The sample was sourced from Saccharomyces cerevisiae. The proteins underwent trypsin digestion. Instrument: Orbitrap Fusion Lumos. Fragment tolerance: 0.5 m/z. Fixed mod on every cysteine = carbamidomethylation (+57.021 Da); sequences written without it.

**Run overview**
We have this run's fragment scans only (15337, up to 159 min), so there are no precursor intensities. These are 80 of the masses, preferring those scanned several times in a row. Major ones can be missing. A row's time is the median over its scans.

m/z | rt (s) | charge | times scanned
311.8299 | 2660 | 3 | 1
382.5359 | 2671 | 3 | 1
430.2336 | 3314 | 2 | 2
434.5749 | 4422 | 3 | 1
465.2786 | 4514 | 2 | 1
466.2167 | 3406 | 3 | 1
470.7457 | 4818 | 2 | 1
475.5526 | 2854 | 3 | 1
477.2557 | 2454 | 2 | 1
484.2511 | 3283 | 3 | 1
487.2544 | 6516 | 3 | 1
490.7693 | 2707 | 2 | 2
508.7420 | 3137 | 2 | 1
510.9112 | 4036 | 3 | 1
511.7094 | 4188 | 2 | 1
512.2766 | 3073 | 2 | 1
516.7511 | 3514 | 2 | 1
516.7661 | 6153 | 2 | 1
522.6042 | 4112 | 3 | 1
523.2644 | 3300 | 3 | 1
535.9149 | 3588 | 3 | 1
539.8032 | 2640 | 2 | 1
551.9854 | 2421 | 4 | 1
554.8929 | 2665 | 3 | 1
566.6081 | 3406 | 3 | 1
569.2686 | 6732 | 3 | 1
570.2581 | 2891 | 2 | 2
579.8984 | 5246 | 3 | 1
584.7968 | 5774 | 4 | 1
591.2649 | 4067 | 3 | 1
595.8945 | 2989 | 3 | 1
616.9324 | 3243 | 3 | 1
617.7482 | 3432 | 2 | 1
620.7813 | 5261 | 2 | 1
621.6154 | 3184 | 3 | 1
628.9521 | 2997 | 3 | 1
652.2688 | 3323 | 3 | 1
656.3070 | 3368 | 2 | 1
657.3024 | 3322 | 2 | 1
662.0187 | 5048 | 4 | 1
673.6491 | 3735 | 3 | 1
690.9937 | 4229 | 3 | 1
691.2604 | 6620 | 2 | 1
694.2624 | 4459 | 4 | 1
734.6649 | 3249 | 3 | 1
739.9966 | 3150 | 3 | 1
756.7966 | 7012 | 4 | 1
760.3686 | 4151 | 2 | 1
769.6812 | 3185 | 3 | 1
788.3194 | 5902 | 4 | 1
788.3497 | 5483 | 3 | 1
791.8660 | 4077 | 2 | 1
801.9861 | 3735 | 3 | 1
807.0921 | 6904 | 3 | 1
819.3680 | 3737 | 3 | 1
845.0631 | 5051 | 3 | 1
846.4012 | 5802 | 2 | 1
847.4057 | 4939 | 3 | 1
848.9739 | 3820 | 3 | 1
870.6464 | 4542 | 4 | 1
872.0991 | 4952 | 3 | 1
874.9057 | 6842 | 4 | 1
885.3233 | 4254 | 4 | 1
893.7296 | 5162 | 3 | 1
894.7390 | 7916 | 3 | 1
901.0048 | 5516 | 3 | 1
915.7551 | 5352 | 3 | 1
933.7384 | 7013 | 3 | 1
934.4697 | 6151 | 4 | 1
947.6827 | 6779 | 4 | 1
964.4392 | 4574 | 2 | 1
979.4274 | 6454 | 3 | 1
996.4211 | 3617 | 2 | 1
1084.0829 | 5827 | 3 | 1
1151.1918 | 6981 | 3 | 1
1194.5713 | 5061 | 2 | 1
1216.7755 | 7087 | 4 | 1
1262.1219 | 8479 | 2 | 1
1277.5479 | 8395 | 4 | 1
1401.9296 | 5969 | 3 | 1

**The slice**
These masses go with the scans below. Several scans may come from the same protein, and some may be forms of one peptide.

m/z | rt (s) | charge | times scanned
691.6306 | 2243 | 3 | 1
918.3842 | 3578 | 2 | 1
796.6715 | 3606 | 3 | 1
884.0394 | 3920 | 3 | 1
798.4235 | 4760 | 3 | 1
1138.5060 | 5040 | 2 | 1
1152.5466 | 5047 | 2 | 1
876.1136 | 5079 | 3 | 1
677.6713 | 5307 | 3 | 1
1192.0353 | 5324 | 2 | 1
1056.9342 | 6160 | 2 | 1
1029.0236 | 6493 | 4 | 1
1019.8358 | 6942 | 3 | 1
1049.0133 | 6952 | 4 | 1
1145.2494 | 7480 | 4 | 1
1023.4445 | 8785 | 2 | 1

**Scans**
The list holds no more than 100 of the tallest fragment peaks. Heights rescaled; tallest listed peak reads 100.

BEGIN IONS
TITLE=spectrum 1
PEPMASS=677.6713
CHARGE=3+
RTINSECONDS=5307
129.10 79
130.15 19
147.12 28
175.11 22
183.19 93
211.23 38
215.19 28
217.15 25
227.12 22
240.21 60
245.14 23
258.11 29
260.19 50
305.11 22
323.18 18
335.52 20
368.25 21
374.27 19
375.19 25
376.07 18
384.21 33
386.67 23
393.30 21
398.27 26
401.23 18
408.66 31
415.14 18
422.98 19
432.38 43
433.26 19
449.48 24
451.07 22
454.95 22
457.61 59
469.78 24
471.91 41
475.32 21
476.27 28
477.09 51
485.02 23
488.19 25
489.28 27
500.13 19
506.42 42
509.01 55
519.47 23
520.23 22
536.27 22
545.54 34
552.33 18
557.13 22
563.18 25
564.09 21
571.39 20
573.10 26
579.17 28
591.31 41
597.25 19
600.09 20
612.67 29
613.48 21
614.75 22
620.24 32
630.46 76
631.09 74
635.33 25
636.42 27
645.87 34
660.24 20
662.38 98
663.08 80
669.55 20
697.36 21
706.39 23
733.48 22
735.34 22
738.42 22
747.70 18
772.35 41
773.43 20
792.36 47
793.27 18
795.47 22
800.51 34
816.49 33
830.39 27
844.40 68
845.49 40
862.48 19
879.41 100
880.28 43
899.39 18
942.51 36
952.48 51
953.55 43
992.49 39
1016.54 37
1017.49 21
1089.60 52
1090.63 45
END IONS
Possible sequences:
* RKTS(ph)ELFPLSGSESGDIK (favoured, 75%)
* RKT(ph)SELFPLSGSESGDIK (outside chance, 20%)
Same sequence; the site is what is uncertain.
Peaks accounted for, assuming the first: 129.10 a1 or y1-H2O, 147.12 y1, 260.19 y2, 368.25 b3-H2O or y7^2, 375.19 y3, 398.27 b6^2, 422.98 b7-H3PO4^2, 432.38 y4, 536.27 b4-NH3 or y11-H2O^2, 545.54 y11^2, 571.39 b10-H3PO4^2, 600.09 b11-H3PO4^2, 620.24 b10^2, 697.36 b6-H3PO4, 735.34 y7, 792.36 y8, 793.27 y8+i, 795.47 b6, 800.51 b14^2, 879.41 y9, 880.28 y9+i, 942.51 b7, 992.49 y10, 1089.60 y11, 1090.63 y11+i

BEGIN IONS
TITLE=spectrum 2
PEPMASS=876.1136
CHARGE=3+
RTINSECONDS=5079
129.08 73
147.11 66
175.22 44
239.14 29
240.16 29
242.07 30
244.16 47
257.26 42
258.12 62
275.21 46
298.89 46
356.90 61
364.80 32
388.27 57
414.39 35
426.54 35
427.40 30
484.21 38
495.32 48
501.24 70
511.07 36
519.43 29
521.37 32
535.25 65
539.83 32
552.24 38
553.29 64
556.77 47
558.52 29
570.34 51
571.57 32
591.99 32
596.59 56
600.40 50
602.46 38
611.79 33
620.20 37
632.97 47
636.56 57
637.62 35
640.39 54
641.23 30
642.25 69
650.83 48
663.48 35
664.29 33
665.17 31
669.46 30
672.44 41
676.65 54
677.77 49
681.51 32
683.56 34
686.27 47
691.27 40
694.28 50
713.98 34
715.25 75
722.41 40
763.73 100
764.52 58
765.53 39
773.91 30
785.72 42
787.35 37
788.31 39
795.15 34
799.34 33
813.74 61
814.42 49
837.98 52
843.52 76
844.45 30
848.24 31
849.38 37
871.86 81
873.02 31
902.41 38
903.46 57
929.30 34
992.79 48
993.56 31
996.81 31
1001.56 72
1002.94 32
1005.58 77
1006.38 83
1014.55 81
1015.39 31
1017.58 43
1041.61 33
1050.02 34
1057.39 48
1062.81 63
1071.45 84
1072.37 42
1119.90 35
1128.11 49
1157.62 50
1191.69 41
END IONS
Possible sequences:
* RRIS(ph)TCPSTASTAGVVDNATLIQK (favoured, 80%)
* RRIST(ph)CPSTASTAGVVDNATLIQK (outside chance, 15%)
Same sequence; the site is what is uncertain.
Peaks accounted for, assuming the first: 129.08 a1 or y1-H2O, 147.11 y1, 275.21 y2, 388.27 y3, 501.24 y4, 519.43 b8^2, 602.46 y5, 694.28 b5, 787.35 y7, 795.15 y16^2, 843.52 p-H3PO4^3, 902.41 y8, 1001.56 y9, 1017.58 y20^2, 1157.62 y11 or y22^2

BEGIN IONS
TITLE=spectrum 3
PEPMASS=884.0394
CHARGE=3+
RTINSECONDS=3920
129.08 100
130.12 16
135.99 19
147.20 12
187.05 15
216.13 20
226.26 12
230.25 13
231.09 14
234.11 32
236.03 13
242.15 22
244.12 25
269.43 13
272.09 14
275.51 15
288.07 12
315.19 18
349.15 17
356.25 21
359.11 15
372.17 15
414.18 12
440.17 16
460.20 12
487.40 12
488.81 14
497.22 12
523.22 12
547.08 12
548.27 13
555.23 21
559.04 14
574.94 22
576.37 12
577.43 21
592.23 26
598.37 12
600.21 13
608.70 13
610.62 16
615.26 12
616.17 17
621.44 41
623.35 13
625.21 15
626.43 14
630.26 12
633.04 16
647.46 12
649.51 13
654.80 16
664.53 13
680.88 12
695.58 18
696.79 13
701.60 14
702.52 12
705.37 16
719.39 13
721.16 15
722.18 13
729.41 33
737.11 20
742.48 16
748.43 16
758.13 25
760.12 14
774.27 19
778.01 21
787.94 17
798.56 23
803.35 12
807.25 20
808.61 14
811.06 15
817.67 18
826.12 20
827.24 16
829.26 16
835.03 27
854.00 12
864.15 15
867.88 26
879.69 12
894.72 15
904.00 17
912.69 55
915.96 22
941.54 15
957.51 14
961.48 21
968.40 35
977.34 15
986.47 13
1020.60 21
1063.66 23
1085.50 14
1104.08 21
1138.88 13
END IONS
Possible sequences:
* IKNEDEPDDS(ph)NHLNEVENEDSK (secure, 99%)
Peaks accounted for: 129.08 y1-H2O, 147.20 y1, 216.13 y2-H2O, 234.11 y2, 242.15 b2, 349.15 y3, 356.25 b3, 460.20 y4-H2O, 592.23 y5, 600.21 b5, 729.41 b6, 803.35 y7-NH3, 912.69 y15^2, 915.96 b15^2, 961.48 y16^2

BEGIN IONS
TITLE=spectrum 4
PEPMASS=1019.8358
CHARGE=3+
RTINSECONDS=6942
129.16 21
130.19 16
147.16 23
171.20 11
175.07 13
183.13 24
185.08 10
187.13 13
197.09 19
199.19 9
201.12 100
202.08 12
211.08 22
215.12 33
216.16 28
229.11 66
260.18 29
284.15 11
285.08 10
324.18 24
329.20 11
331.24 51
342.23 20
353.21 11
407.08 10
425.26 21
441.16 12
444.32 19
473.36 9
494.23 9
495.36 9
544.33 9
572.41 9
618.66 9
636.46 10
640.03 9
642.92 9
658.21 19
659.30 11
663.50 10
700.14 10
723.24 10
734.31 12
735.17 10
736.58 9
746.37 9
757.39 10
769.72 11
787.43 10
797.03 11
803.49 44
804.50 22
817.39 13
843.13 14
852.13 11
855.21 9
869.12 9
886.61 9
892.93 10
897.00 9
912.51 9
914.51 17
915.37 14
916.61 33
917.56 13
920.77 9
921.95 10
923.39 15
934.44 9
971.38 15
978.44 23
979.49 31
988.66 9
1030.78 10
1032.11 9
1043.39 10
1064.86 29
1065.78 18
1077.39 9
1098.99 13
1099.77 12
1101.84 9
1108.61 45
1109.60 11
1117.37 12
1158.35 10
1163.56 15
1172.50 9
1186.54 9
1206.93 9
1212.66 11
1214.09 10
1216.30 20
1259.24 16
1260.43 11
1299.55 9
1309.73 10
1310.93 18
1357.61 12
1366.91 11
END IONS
Possible sequences:
* EVLTSSQSGDNLRTDEES(ph)IIGSSQIALK (uncertain, 40%)
* EVLTSSQSGDNLRT(ph)DEESIIGSSQIALK (outside chance, 30%)
* EVLTSS(ph)QSGDNLRTDEESIIGSSQIALK (outside chance, 10%)
* EVLTSSQS(ph)GDNLRTDEESIIGSSQIALK (outside chance, 10%)
Same sequence; the site is what is uncertain.
Peaks accounted for, assuming the first: 129.16 y1-H2O, 147.16 y1, 201.12 a2, 211.08 b2-H2O, 229.11 b2, 260.18 y2, 324.18 b3-H2O, 331.24 y3, 342.23 b3, 425.26 b4-H2O, 444.32 y4, 572.41 y5, 663.50 y12^2, 746.37 y7, 803.49 y8, 804.50 y8+i, 916.61 y9, 917.56 y9+i

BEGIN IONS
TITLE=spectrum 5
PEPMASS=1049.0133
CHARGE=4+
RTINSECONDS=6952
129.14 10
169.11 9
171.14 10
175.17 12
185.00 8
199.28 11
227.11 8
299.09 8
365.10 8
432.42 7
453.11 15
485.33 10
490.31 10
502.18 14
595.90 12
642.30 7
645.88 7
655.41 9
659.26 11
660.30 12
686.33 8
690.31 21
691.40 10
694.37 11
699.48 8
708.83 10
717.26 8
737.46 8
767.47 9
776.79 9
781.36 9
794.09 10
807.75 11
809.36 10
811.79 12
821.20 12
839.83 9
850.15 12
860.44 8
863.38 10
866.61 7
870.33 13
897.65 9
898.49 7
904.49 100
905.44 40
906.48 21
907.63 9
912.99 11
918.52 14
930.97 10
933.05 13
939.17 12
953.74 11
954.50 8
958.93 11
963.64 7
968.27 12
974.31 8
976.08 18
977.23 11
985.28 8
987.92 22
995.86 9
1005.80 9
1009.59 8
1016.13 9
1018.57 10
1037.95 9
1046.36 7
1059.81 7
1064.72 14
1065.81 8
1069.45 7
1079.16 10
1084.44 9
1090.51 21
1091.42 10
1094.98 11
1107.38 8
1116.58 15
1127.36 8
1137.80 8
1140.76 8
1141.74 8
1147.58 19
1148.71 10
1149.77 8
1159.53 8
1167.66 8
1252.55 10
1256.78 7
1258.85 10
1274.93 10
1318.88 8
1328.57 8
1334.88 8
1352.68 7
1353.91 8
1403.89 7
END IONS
Possible sequences:
* AVITNRPGSVS(ph)PIKS(ph)PTSNFTTNTTQSVGSVPFSAPTER (outside chance, 30%)
* AVITNRPGSVS(ph)PIKSPTSNFTT(ph)NTTQSVGSVPFSAPTER (outside chance, 5%)
Same sequence; the site is what is uncertain.
Peaks accounted for, assuming the first: 171.14 b2, 175.17 y1, 502.18 y4, 642.30 y6-H2O, 655.41 b6, 660.30 y6, 809.36 b8, 904.49 y8, 905.44 y8+i, 985.28 b19-H3PO4^2, 1090.51 y10, 1091.42 y10+i, 1147.58 y11, 1148.71 y11+i, 1159.53 b22-H3PO4^2

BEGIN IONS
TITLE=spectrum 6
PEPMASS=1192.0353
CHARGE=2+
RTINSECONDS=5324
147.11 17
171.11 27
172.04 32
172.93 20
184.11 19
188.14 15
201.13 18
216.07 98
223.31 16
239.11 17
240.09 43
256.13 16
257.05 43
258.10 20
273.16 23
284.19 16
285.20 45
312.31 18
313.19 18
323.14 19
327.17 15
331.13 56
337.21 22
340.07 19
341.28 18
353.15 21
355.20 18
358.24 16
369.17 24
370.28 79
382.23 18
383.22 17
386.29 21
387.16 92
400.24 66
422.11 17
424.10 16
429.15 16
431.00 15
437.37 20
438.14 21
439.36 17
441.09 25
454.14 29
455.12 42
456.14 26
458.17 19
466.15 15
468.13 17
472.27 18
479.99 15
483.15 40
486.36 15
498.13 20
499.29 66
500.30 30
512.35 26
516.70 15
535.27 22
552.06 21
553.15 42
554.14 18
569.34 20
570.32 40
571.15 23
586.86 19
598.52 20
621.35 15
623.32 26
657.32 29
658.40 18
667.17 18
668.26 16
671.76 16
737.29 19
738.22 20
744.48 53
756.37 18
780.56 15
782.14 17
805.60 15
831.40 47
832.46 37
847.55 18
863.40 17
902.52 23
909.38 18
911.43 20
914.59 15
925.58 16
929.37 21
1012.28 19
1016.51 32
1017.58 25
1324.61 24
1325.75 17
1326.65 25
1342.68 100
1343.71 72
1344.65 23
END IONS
Possible sequences:
* NTNGISLDQPNDNASSSAVS(ph)PSK (secure, 98%)
Peaks accounted for: 147.11 y1, 188.14 a2, 216.07 b2, 331.13 y3, 369.17 b4-H2O, 370.28 b4-NH3, 387.16 b4, 400.24 y4-H3PO4, 472.27 a5, 483.15 b5-NH3, 498.13 y4, 499.29 y5-H3PO4, 569.34 b6-H2O, 570.32 y6-H3PO4 or b6-NH3, 657.32 y7-H3PO4, 737.29 y7-H2O, 744.48 y8-H3PO4, 831.40 y9-H3PO4, 902.52 y10-H3PO4, 911.43 y9-H2O, 925.58 b9-H2O, 929.37 y9, 1016.51 y11-H3PO4, 1017.58 y11-H3PO4+i, 1342.68 y14-H3PO4

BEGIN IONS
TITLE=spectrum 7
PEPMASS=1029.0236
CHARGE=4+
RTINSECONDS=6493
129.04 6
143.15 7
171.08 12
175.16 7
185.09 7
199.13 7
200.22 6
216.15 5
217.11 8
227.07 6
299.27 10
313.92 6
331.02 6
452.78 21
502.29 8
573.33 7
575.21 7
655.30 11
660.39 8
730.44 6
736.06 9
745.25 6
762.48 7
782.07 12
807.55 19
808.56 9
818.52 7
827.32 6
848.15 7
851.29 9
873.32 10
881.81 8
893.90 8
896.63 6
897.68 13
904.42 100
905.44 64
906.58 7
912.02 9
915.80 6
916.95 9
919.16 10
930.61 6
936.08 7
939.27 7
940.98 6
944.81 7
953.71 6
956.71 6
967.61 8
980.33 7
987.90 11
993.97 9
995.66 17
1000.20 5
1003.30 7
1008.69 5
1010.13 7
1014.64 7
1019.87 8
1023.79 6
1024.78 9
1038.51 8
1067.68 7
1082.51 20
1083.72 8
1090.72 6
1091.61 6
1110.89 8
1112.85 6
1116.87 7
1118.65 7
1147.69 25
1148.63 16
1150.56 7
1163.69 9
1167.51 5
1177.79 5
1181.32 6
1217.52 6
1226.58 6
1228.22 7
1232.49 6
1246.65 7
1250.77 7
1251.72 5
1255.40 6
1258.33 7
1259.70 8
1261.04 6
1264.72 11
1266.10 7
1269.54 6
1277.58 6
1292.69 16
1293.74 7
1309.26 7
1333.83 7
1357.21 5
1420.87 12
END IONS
Possible sequences:
* AVITNRPGSVSPIKS(ph)PTSNFTTNTTQSVGSVPFSAPTER (favoured, 75%)
* AVITNRPGSVSPIKSPTS(ph)NFTTNTTQSVGSVPFSAPTER (outside chance, 10%)
* AVITNRPGSVSPIKSPT(ph)SNFTTNTTQSVGSVPFSAPTER (outside chance, 5%)
Same sequence; the site is what is uncertain.
Peaks accounted for, assuming the first: 171.08 b2, 175.16 y1, 452.78 y8^2, 573.33 y5, 655.30 b6, 660.39 y6, 782.07 y15^2, 807.55 y7, 808.56 y7+i, 851.29 b24^3, 893.90 b17^2, 896.63 b9, 904.42 y8, 905.44 y8+i, 993.97 b19^2, 995.66 b10, 1024.78 p-H2O^4, 1082.51 b11, 1090.72 y10, 1147.69 y11, 1148.63 y11+i, 1246.65 y12, 1264.72 a13 or b37-H2O^3, 1292.69 b13, 1293.74 b13+i, 1333.83 y13, 1420.87 b14

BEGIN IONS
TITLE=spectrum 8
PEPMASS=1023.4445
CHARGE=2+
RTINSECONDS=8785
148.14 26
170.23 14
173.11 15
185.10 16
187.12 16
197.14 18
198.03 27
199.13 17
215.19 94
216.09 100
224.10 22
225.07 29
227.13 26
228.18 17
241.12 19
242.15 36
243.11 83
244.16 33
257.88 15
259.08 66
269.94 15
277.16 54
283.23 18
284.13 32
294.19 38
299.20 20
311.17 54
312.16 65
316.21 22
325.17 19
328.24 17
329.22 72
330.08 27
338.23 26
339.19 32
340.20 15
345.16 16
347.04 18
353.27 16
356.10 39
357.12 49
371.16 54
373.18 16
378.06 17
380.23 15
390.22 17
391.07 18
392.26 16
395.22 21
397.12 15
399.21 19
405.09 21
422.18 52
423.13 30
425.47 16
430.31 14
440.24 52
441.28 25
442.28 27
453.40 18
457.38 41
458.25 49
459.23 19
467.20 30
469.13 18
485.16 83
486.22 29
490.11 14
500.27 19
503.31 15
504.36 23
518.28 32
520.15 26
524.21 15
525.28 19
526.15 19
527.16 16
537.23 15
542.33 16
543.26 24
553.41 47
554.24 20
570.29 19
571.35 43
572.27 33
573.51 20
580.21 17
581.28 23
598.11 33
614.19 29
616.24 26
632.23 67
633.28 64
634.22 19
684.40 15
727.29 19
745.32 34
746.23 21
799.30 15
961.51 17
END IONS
Possible sequences:
* ELSQILDQFEINS(ph)DGEE (secure, 99%)
Peaks accounted for: 148.14 y1, 215.19 a2, 225.07 b2-H2O, 243.11 b2, 277.16 y2, 312.16 b3-H2O, 430.31 a4, 440.24 b4-H2O, 458.25 b4, 459.23 b4+i, 518.28 y5-H3PO4, 543.26 a5, 553.41 b5-H2O, 571.35 b5, 616.24 y5, 632.23 y6-H3PO4, 684.40 b6, 745.32 y7-H3PO4, 746.23 y7-H3PO4+i, 799.30 b7

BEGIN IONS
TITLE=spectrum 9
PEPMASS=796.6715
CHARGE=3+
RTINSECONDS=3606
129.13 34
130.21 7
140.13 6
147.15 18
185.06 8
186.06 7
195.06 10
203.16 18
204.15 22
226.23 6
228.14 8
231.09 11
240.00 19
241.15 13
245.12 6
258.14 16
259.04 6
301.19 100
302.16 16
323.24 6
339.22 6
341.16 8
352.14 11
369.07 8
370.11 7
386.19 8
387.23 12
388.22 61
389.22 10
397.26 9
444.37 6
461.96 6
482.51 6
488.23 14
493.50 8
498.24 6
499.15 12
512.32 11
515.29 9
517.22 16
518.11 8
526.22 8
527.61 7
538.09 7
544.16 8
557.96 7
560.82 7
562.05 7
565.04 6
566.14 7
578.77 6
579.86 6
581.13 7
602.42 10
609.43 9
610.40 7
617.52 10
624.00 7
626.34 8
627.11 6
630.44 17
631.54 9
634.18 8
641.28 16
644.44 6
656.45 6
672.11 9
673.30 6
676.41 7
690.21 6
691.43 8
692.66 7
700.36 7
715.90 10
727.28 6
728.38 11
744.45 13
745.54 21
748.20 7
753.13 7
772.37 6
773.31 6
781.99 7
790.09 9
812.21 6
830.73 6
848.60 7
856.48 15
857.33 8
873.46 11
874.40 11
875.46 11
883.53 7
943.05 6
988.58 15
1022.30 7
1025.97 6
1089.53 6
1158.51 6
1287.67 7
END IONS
Possible sequences:
* TEKEEQEQES(ph)TDENLESPGK picked at isotope +1 (probable, 85%)
* TEKEEQEQEST(ph)DENLESPGK picked at isotope +1 (outside chance, 15%)
Same sequence; the site is what is uncertain.
Peaks accounted for, assuming the first: 129.13 y1-H2O, 147.15 y1, 203.16 a2, 204.15 y2, 231.09 b2, 301.19 y3, 341.16 b3-H2O, 388.22 y4, 389.22 y4+i, 488.23 b4, 517.22 y5, 579.86 y11-H3PO4^2, 630.44 y6, 631.54 y6+i, 644.44 y12-H3PO4^2, 691.43 b11-H2O^2, 700.36 b11^2, 728.38 b6-NH3, 744.45 y7, 856.48 b7-H2O or y8-NH3, 873.46 y8, 874.40 b7, 988.58 y9, 1089.53 y10, 1158.51 y11-H3PO4, 1287.67 y12-H3PO4

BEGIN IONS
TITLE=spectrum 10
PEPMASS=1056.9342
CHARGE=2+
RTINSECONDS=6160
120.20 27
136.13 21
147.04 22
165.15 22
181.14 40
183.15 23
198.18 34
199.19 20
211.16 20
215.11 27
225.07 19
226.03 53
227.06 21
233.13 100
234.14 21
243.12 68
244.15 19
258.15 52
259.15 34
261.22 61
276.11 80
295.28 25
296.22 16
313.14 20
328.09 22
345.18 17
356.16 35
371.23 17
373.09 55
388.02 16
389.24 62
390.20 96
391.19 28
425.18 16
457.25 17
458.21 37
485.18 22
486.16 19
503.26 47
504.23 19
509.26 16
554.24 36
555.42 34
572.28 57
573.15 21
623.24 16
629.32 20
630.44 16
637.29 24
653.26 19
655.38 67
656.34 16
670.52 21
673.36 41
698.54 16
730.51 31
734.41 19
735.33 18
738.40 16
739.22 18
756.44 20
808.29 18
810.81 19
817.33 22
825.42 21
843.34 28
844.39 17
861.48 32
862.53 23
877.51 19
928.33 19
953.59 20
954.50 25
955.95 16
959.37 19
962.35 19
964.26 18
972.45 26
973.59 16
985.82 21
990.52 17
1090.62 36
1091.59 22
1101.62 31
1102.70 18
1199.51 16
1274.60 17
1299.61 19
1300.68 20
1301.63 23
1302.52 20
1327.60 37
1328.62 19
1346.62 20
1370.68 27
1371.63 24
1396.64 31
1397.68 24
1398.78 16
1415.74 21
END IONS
Possible sequences:
* IFQNPT(ph)DEESTTS(ph)LNEK (favoured, 80%)
* IFQNPT(ph)DEESTT(ph)SLNEK (outside chance, 10%)
Same sequence; the site is what is uncertain.
Peaks accounted for, assuming the first: 120.20 imm(F), 147.04 y1, 233.13 a2, 243.12 b2-H2O, 258.15 y2-H2O, 261.22 b2, 276.11 y2, 371.23 b3-H2O, 389.24 b3, 390.20 y3, 391.19 y3+i, 485.18 b4-H2O or y4-H2O, 503.26 y4 or b4, 572.28 y5-H3PO4, 573.15 y5-H3PO4+i, 653.26 y5-NH3, 673.36 y6-H3PO4, 861.48 y8-H3PO4, 862.53 y8-H3PO4+i, 959.37 y8, 990.52 y9-H3PO4, 1199.51 y10-H2O

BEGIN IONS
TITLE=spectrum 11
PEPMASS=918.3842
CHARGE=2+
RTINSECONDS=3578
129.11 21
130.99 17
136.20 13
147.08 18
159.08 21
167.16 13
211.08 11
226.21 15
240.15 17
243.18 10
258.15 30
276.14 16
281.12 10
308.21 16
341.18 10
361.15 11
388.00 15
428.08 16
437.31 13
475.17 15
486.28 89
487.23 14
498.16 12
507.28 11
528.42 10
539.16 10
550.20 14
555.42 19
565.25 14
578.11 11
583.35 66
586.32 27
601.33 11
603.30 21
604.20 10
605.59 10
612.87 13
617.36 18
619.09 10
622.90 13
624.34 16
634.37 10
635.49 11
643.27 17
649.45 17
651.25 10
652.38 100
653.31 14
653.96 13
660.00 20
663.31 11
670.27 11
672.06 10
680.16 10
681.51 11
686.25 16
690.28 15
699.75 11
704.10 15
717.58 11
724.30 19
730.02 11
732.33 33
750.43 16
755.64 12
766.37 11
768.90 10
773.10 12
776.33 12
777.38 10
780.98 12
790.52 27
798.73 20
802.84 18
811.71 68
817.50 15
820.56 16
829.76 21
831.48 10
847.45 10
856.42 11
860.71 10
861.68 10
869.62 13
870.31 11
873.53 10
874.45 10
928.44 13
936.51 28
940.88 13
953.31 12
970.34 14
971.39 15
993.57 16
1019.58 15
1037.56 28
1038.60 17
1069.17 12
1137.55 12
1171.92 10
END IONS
Possible sequences:
* SASDNKTS(ph)TNPS(ph)PLEK (uncertain, 60%)
* SASDNKTST(ph)NPS(ph)PLEK (outside chance, 20%)
* SASDNKT(ph)STNPS(ph)PLEK (outside chance, 15%)
Same sequence; the site is what is uncertain.
Peaks accounted for, assuming the first: 129.11 y1-H2O, 130.99 a2, 147.08 y1, 159.08 b2, 258.15 y2-H2O, 276.14 y2, 361.15 b4, 475.17 b5, 486.28 y4, 487.23 y4+i, 555.42 y5-H3PO4, 583.35 b11-H2O^2, 586.32 b6-NH3, 603.30 b6, 604.20 b6+i, 652.38 y6-H3PO4, 681.51 y11^2, 686.25 b7-H2O, 750.43 y6, 766.37 y7-H3PO4, 869.62 p-H3PO4^2, 874.45 b9-H3PO4

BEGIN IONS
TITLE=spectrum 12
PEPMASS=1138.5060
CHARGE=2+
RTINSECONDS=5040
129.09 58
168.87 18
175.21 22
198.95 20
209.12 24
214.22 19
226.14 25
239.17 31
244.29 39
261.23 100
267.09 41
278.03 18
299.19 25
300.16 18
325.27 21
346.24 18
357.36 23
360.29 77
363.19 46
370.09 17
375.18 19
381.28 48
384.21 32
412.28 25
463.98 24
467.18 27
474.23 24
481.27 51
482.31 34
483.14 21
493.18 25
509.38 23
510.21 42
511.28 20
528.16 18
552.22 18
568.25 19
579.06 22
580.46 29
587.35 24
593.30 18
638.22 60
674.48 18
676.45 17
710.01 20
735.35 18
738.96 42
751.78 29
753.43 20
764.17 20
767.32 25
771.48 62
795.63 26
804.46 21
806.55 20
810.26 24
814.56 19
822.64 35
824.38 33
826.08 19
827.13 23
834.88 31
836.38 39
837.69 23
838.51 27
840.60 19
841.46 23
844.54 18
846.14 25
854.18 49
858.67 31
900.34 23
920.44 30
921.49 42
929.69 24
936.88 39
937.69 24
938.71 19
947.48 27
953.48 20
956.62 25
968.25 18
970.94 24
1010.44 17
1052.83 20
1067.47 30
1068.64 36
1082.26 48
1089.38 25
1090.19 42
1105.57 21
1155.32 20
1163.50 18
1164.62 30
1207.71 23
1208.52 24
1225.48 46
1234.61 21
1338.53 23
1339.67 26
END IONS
Possible sequences:
* NEHEGAEGNESAIS(ph)PSNLVNK (favoured, 75%)
* NEHEGAEGNES(ph)AISPSNLVNK (outside chance, 15%)
* NEHEGAEGNESAISPS(ph)NLVNK (outside chance, 5%)
Same sequence; the site is what is uncertain.
Peaks accounted for, assuming the first: 129.09 y1-H2O, 226.14 b2-H2O, 244.29 b2, 261.23 y2, 360.29 y3, 363.19 b3-H2O, 381.28 b3, 493.18 b4-NH3, 510.21 b4, 587.35 y5, 638.22 b6, 674.48 y6, 767.32 b7, 771.48 y7, 824.38 b8, 840.60 y8-H3PO4, 920.44 b9-H2O or y8-H2O, 921.49 b9-NH3 or y8-NH3, 1067.47 b10, 1105.57 y10-NH3, 1208.52 b12-NH3, 1225.48 b12, 1338.53 b13

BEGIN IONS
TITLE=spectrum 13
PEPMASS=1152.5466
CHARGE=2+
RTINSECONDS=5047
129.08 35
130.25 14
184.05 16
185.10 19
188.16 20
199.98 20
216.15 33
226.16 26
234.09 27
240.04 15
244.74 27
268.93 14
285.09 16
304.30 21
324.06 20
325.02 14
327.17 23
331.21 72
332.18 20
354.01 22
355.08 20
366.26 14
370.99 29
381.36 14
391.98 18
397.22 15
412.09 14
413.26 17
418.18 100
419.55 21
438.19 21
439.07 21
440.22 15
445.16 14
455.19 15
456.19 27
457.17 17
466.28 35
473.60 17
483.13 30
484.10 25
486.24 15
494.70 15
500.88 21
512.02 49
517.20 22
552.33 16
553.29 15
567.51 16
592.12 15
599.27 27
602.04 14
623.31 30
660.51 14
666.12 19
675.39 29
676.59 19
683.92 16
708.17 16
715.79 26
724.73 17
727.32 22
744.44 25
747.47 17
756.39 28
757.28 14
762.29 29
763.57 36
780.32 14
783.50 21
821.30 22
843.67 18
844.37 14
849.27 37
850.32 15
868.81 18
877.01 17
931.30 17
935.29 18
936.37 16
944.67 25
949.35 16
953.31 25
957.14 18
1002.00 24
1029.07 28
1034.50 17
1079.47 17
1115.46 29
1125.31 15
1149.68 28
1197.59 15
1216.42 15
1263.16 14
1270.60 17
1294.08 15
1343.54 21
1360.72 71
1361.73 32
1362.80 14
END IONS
Possible sequences:
* NTN(deam)GISLDQPNDNASSSAVSPSK (probable, 90%)
* N(deam)TNGISLDQPNDNASSSAVSPSK (outside chance, 5%)
Same sequence; the site is what is uncertain.
Peaks accounted for, assuming the first: 129.08 y1-H2O, 188.16 a2, 216.15 b2, 234.09 y2, 331.21 y3 or b3, 370.99 b4-NH3, 418.18 y4, 483.13 b5-H2O, 517.20 y5, 675.39 y7, 744.44 y8-H2O, 762.29 y8, 849.27 y9, 850.32 y9+i, 1034.50 y11, 1149.68 y12, 1270.60 b12, 1360.72 y14, 1361.73 y14+i

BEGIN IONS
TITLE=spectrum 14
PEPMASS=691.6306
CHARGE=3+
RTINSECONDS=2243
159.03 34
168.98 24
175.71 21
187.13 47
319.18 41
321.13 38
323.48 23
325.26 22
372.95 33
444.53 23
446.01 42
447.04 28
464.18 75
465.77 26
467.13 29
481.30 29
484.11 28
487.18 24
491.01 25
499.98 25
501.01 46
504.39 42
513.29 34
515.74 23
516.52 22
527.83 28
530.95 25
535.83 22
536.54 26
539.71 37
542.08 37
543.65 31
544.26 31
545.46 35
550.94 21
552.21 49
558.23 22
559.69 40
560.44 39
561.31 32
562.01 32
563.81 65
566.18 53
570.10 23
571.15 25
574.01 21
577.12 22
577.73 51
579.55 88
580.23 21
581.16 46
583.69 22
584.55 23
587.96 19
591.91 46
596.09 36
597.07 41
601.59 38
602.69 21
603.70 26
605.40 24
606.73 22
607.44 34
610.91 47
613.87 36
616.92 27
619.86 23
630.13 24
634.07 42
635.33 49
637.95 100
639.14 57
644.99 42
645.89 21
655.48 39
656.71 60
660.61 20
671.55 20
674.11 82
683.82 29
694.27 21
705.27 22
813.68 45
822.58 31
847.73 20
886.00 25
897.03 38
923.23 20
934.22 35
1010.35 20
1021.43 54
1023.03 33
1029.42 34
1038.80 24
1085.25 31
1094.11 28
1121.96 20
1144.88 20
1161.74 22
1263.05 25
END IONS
Possible sequences: none found

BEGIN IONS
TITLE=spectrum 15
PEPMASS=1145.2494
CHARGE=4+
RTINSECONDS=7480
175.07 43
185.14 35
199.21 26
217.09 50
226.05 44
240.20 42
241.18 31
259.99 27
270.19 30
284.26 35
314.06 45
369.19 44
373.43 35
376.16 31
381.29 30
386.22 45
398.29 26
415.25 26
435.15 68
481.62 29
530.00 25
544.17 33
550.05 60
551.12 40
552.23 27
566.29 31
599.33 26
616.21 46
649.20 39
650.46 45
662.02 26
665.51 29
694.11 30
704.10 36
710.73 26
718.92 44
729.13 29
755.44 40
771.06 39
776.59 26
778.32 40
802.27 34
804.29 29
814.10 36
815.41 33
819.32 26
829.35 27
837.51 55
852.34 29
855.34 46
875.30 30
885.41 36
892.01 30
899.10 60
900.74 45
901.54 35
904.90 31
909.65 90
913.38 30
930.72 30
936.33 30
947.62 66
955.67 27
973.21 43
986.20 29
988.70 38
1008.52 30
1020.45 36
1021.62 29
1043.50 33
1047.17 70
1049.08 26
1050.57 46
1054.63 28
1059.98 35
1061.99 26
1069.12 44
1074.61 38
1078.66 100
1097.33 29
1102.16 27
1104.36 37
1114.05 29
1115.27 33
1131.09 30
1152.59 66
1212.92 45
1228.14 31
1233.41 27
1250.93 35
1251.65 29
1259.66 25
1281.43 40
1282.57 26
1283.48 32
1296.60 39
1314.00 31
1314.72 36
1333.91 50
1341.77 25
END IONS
Possible sequences:
* AISEESLS(ph)PSEAIANRDQNDTTEIQEQQMEDQMEVDMER picked at isotope +1 (uncertain, 45%)
* AISEES(ph)LSPSEAIANRDQNDTTEIQEQQMEDQMEVDMER picked at isotope +1 (outside chance, 15%)
* AIS(ph)EESLSPSEAIANRDQNDTTEIQEQQMEDQMEVDMER picked at isotope +1 (outside chance, 15%)
* AISEESLSPS(ph)EAIANRDQNDTTEIQEQQMEDQMEVDMER picked at isotope +1 (outside chance, 5%)
Same sequence; the site is what is uncertain.
Peaks accounted for, assuming the first: 175.07 y1, 185.14 b2, 435.15 y3, 550.05 y4, 599.33 b6-H2O, 649.20 y5, 778.32 y6, 819.32 b16-H3PO4^2, 1047.17 b19^2, 1061.99 y26^3, 1104.36 b20^2, 1152.59 y9, 1281.43 y10 or b12, 1283.48 y32^3, 1296.60 b13-H3PO4, 1341.77 b25-H3PO4^2

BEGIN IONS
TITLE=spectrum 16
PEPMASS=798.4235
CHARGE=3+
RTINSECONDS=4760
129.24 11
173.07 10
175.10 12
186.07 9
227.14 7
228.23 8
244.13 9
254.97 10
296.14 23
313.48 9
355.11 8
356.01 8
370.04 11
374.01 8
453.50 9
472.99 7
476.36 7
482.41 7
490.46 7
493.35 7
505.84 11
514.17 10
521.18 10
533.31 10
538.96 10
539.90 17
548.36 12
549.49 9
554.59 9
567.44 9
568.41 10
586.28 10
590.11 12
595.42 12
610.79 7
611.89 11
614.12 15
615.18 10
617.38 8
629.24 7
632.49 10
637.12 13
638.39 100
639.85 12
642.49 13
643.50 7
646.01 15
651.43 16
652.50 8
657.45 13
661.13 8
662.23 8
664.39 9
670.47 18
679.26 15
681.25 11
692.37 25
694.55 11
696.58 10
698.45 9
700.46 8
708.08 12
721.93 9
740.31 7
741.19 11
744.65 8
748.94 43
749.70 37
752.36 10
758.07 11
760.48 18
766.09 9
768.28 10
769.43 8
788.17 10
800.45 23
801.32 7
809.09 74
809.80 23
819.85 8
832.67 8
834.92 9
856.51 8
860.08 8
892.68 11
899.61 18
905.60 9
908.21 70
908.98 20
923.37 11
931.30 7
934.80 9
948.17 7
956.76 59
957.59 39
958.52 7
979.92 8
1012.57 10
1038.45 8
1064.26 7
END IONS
Possible sequences:
* ANS(ph)EPPTPAGTPNVPTRRPILK (probable, 95%)
* ANSEPPT(ph)PAGTPNVPTRRPILK (outside chance, 5%)
Same sequence; the site is what is uncertain.
Peaks accounted for, assuming the first: 186.07 b2, 638.39 y18^3, 646.01 y11^2, 679.26 b7-H3PO4, 696.58 y12^2, 760.48 y14^2, 766.09 p-H3PO4^3, 809.09 y15^2, 908.21 y17^2, 956.76 y18^2

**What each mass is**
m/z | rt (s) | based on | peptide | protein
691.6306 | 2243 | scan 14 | unassigned | -
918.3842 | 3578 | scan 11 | SASDNKTS(ph)TNPS(ph)PLEK (site uncertain) | AIM21
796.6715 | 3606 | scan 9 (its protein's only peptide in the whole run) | TEKEEQEQES(ph)TDENLESPGK picked at isotope +1 (site uncertain) | RAD1 (rests on one peptide)
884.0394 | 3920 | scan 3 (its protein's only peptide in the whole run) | IKNEDEPDDS(ph)NHLNEVENEDSK | RAD1 (rests on one peptide)
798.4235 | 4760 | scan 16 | ANS(ph)EPPTPAGTPNVPTRRPILK (site uncertain) | AIM21
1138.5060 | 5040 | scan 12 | NEHEGAEGNESAIS(ph)PSNLVNK (site uncertain) | AIM21
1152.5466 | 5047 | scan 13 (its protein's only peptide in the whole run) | NTN(deam)GISLDQPNDNASSSAVSPSK (site uncertain) | DOA1 (rests on one peptide)
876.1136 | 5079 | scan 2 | RRIS(ph)TCPSTASTAGVVDNATLIQK (site uncertain) | IGO1
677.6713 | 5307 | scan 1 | RKTS(ph)ELFPLSGSESGDIK (site uncertain) | AIM21
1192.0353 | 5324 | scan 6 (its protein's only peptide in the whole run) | NTNGISLDQPNDNASSSAVS(ph)PSK | DOA1 (rests on one peptide)
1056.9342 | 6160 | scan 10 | IFQNPT(ph)DEESTTS(ph)LNEK (site uncertain) | AIM21
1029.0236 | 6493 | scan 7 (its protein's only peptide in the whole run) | AVITNRPGSVSPIKS(ph)PTSNFTTNTTQSVGSVPFSAPTER (site uncertain) | SEC3 (rests on one peptide)
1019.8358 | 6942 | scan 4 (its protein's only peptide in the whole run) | EVLTSSQSGDNLRTDEES(ph)IIGSSQIALK (site uncertain) | BPT1 (rests on one peptide)
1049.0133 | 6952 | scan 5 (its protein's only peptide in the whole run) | AVITNRPGSVS(ph)PIKS(ph)PTSNFTTNTTQSVGSVPFSAPTER (only a guess) | SEC3, if the peptide is right (rests on one peptide)
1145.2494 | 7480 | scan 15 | AISEESLS(ph)PSEAIANRDQNDTTEIQEQQMEDQMEVDMER picked at isotope +1 (site uncertain) | AIM21
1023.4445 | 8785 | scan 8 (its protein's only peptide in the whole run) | ELSQILDQFEINS(ph)DGEE | NCS2 (rests on one peptide)

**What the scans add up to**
- Scans 1, 10, 11, 12, 15 and 16: 6 peptides of Altered inheritance of mitochondria protein 21 (AIM21, P40563). These scans cover residues 16-55, 138-174, 272-288 and 618-656 of its 679 residues.
- Scans 3 and 9: 2 peptides of DNA repair protein RAD1 (RAD1, P06777). These scans cover residues 31-52 and 1062-1081 of its 1100 residues.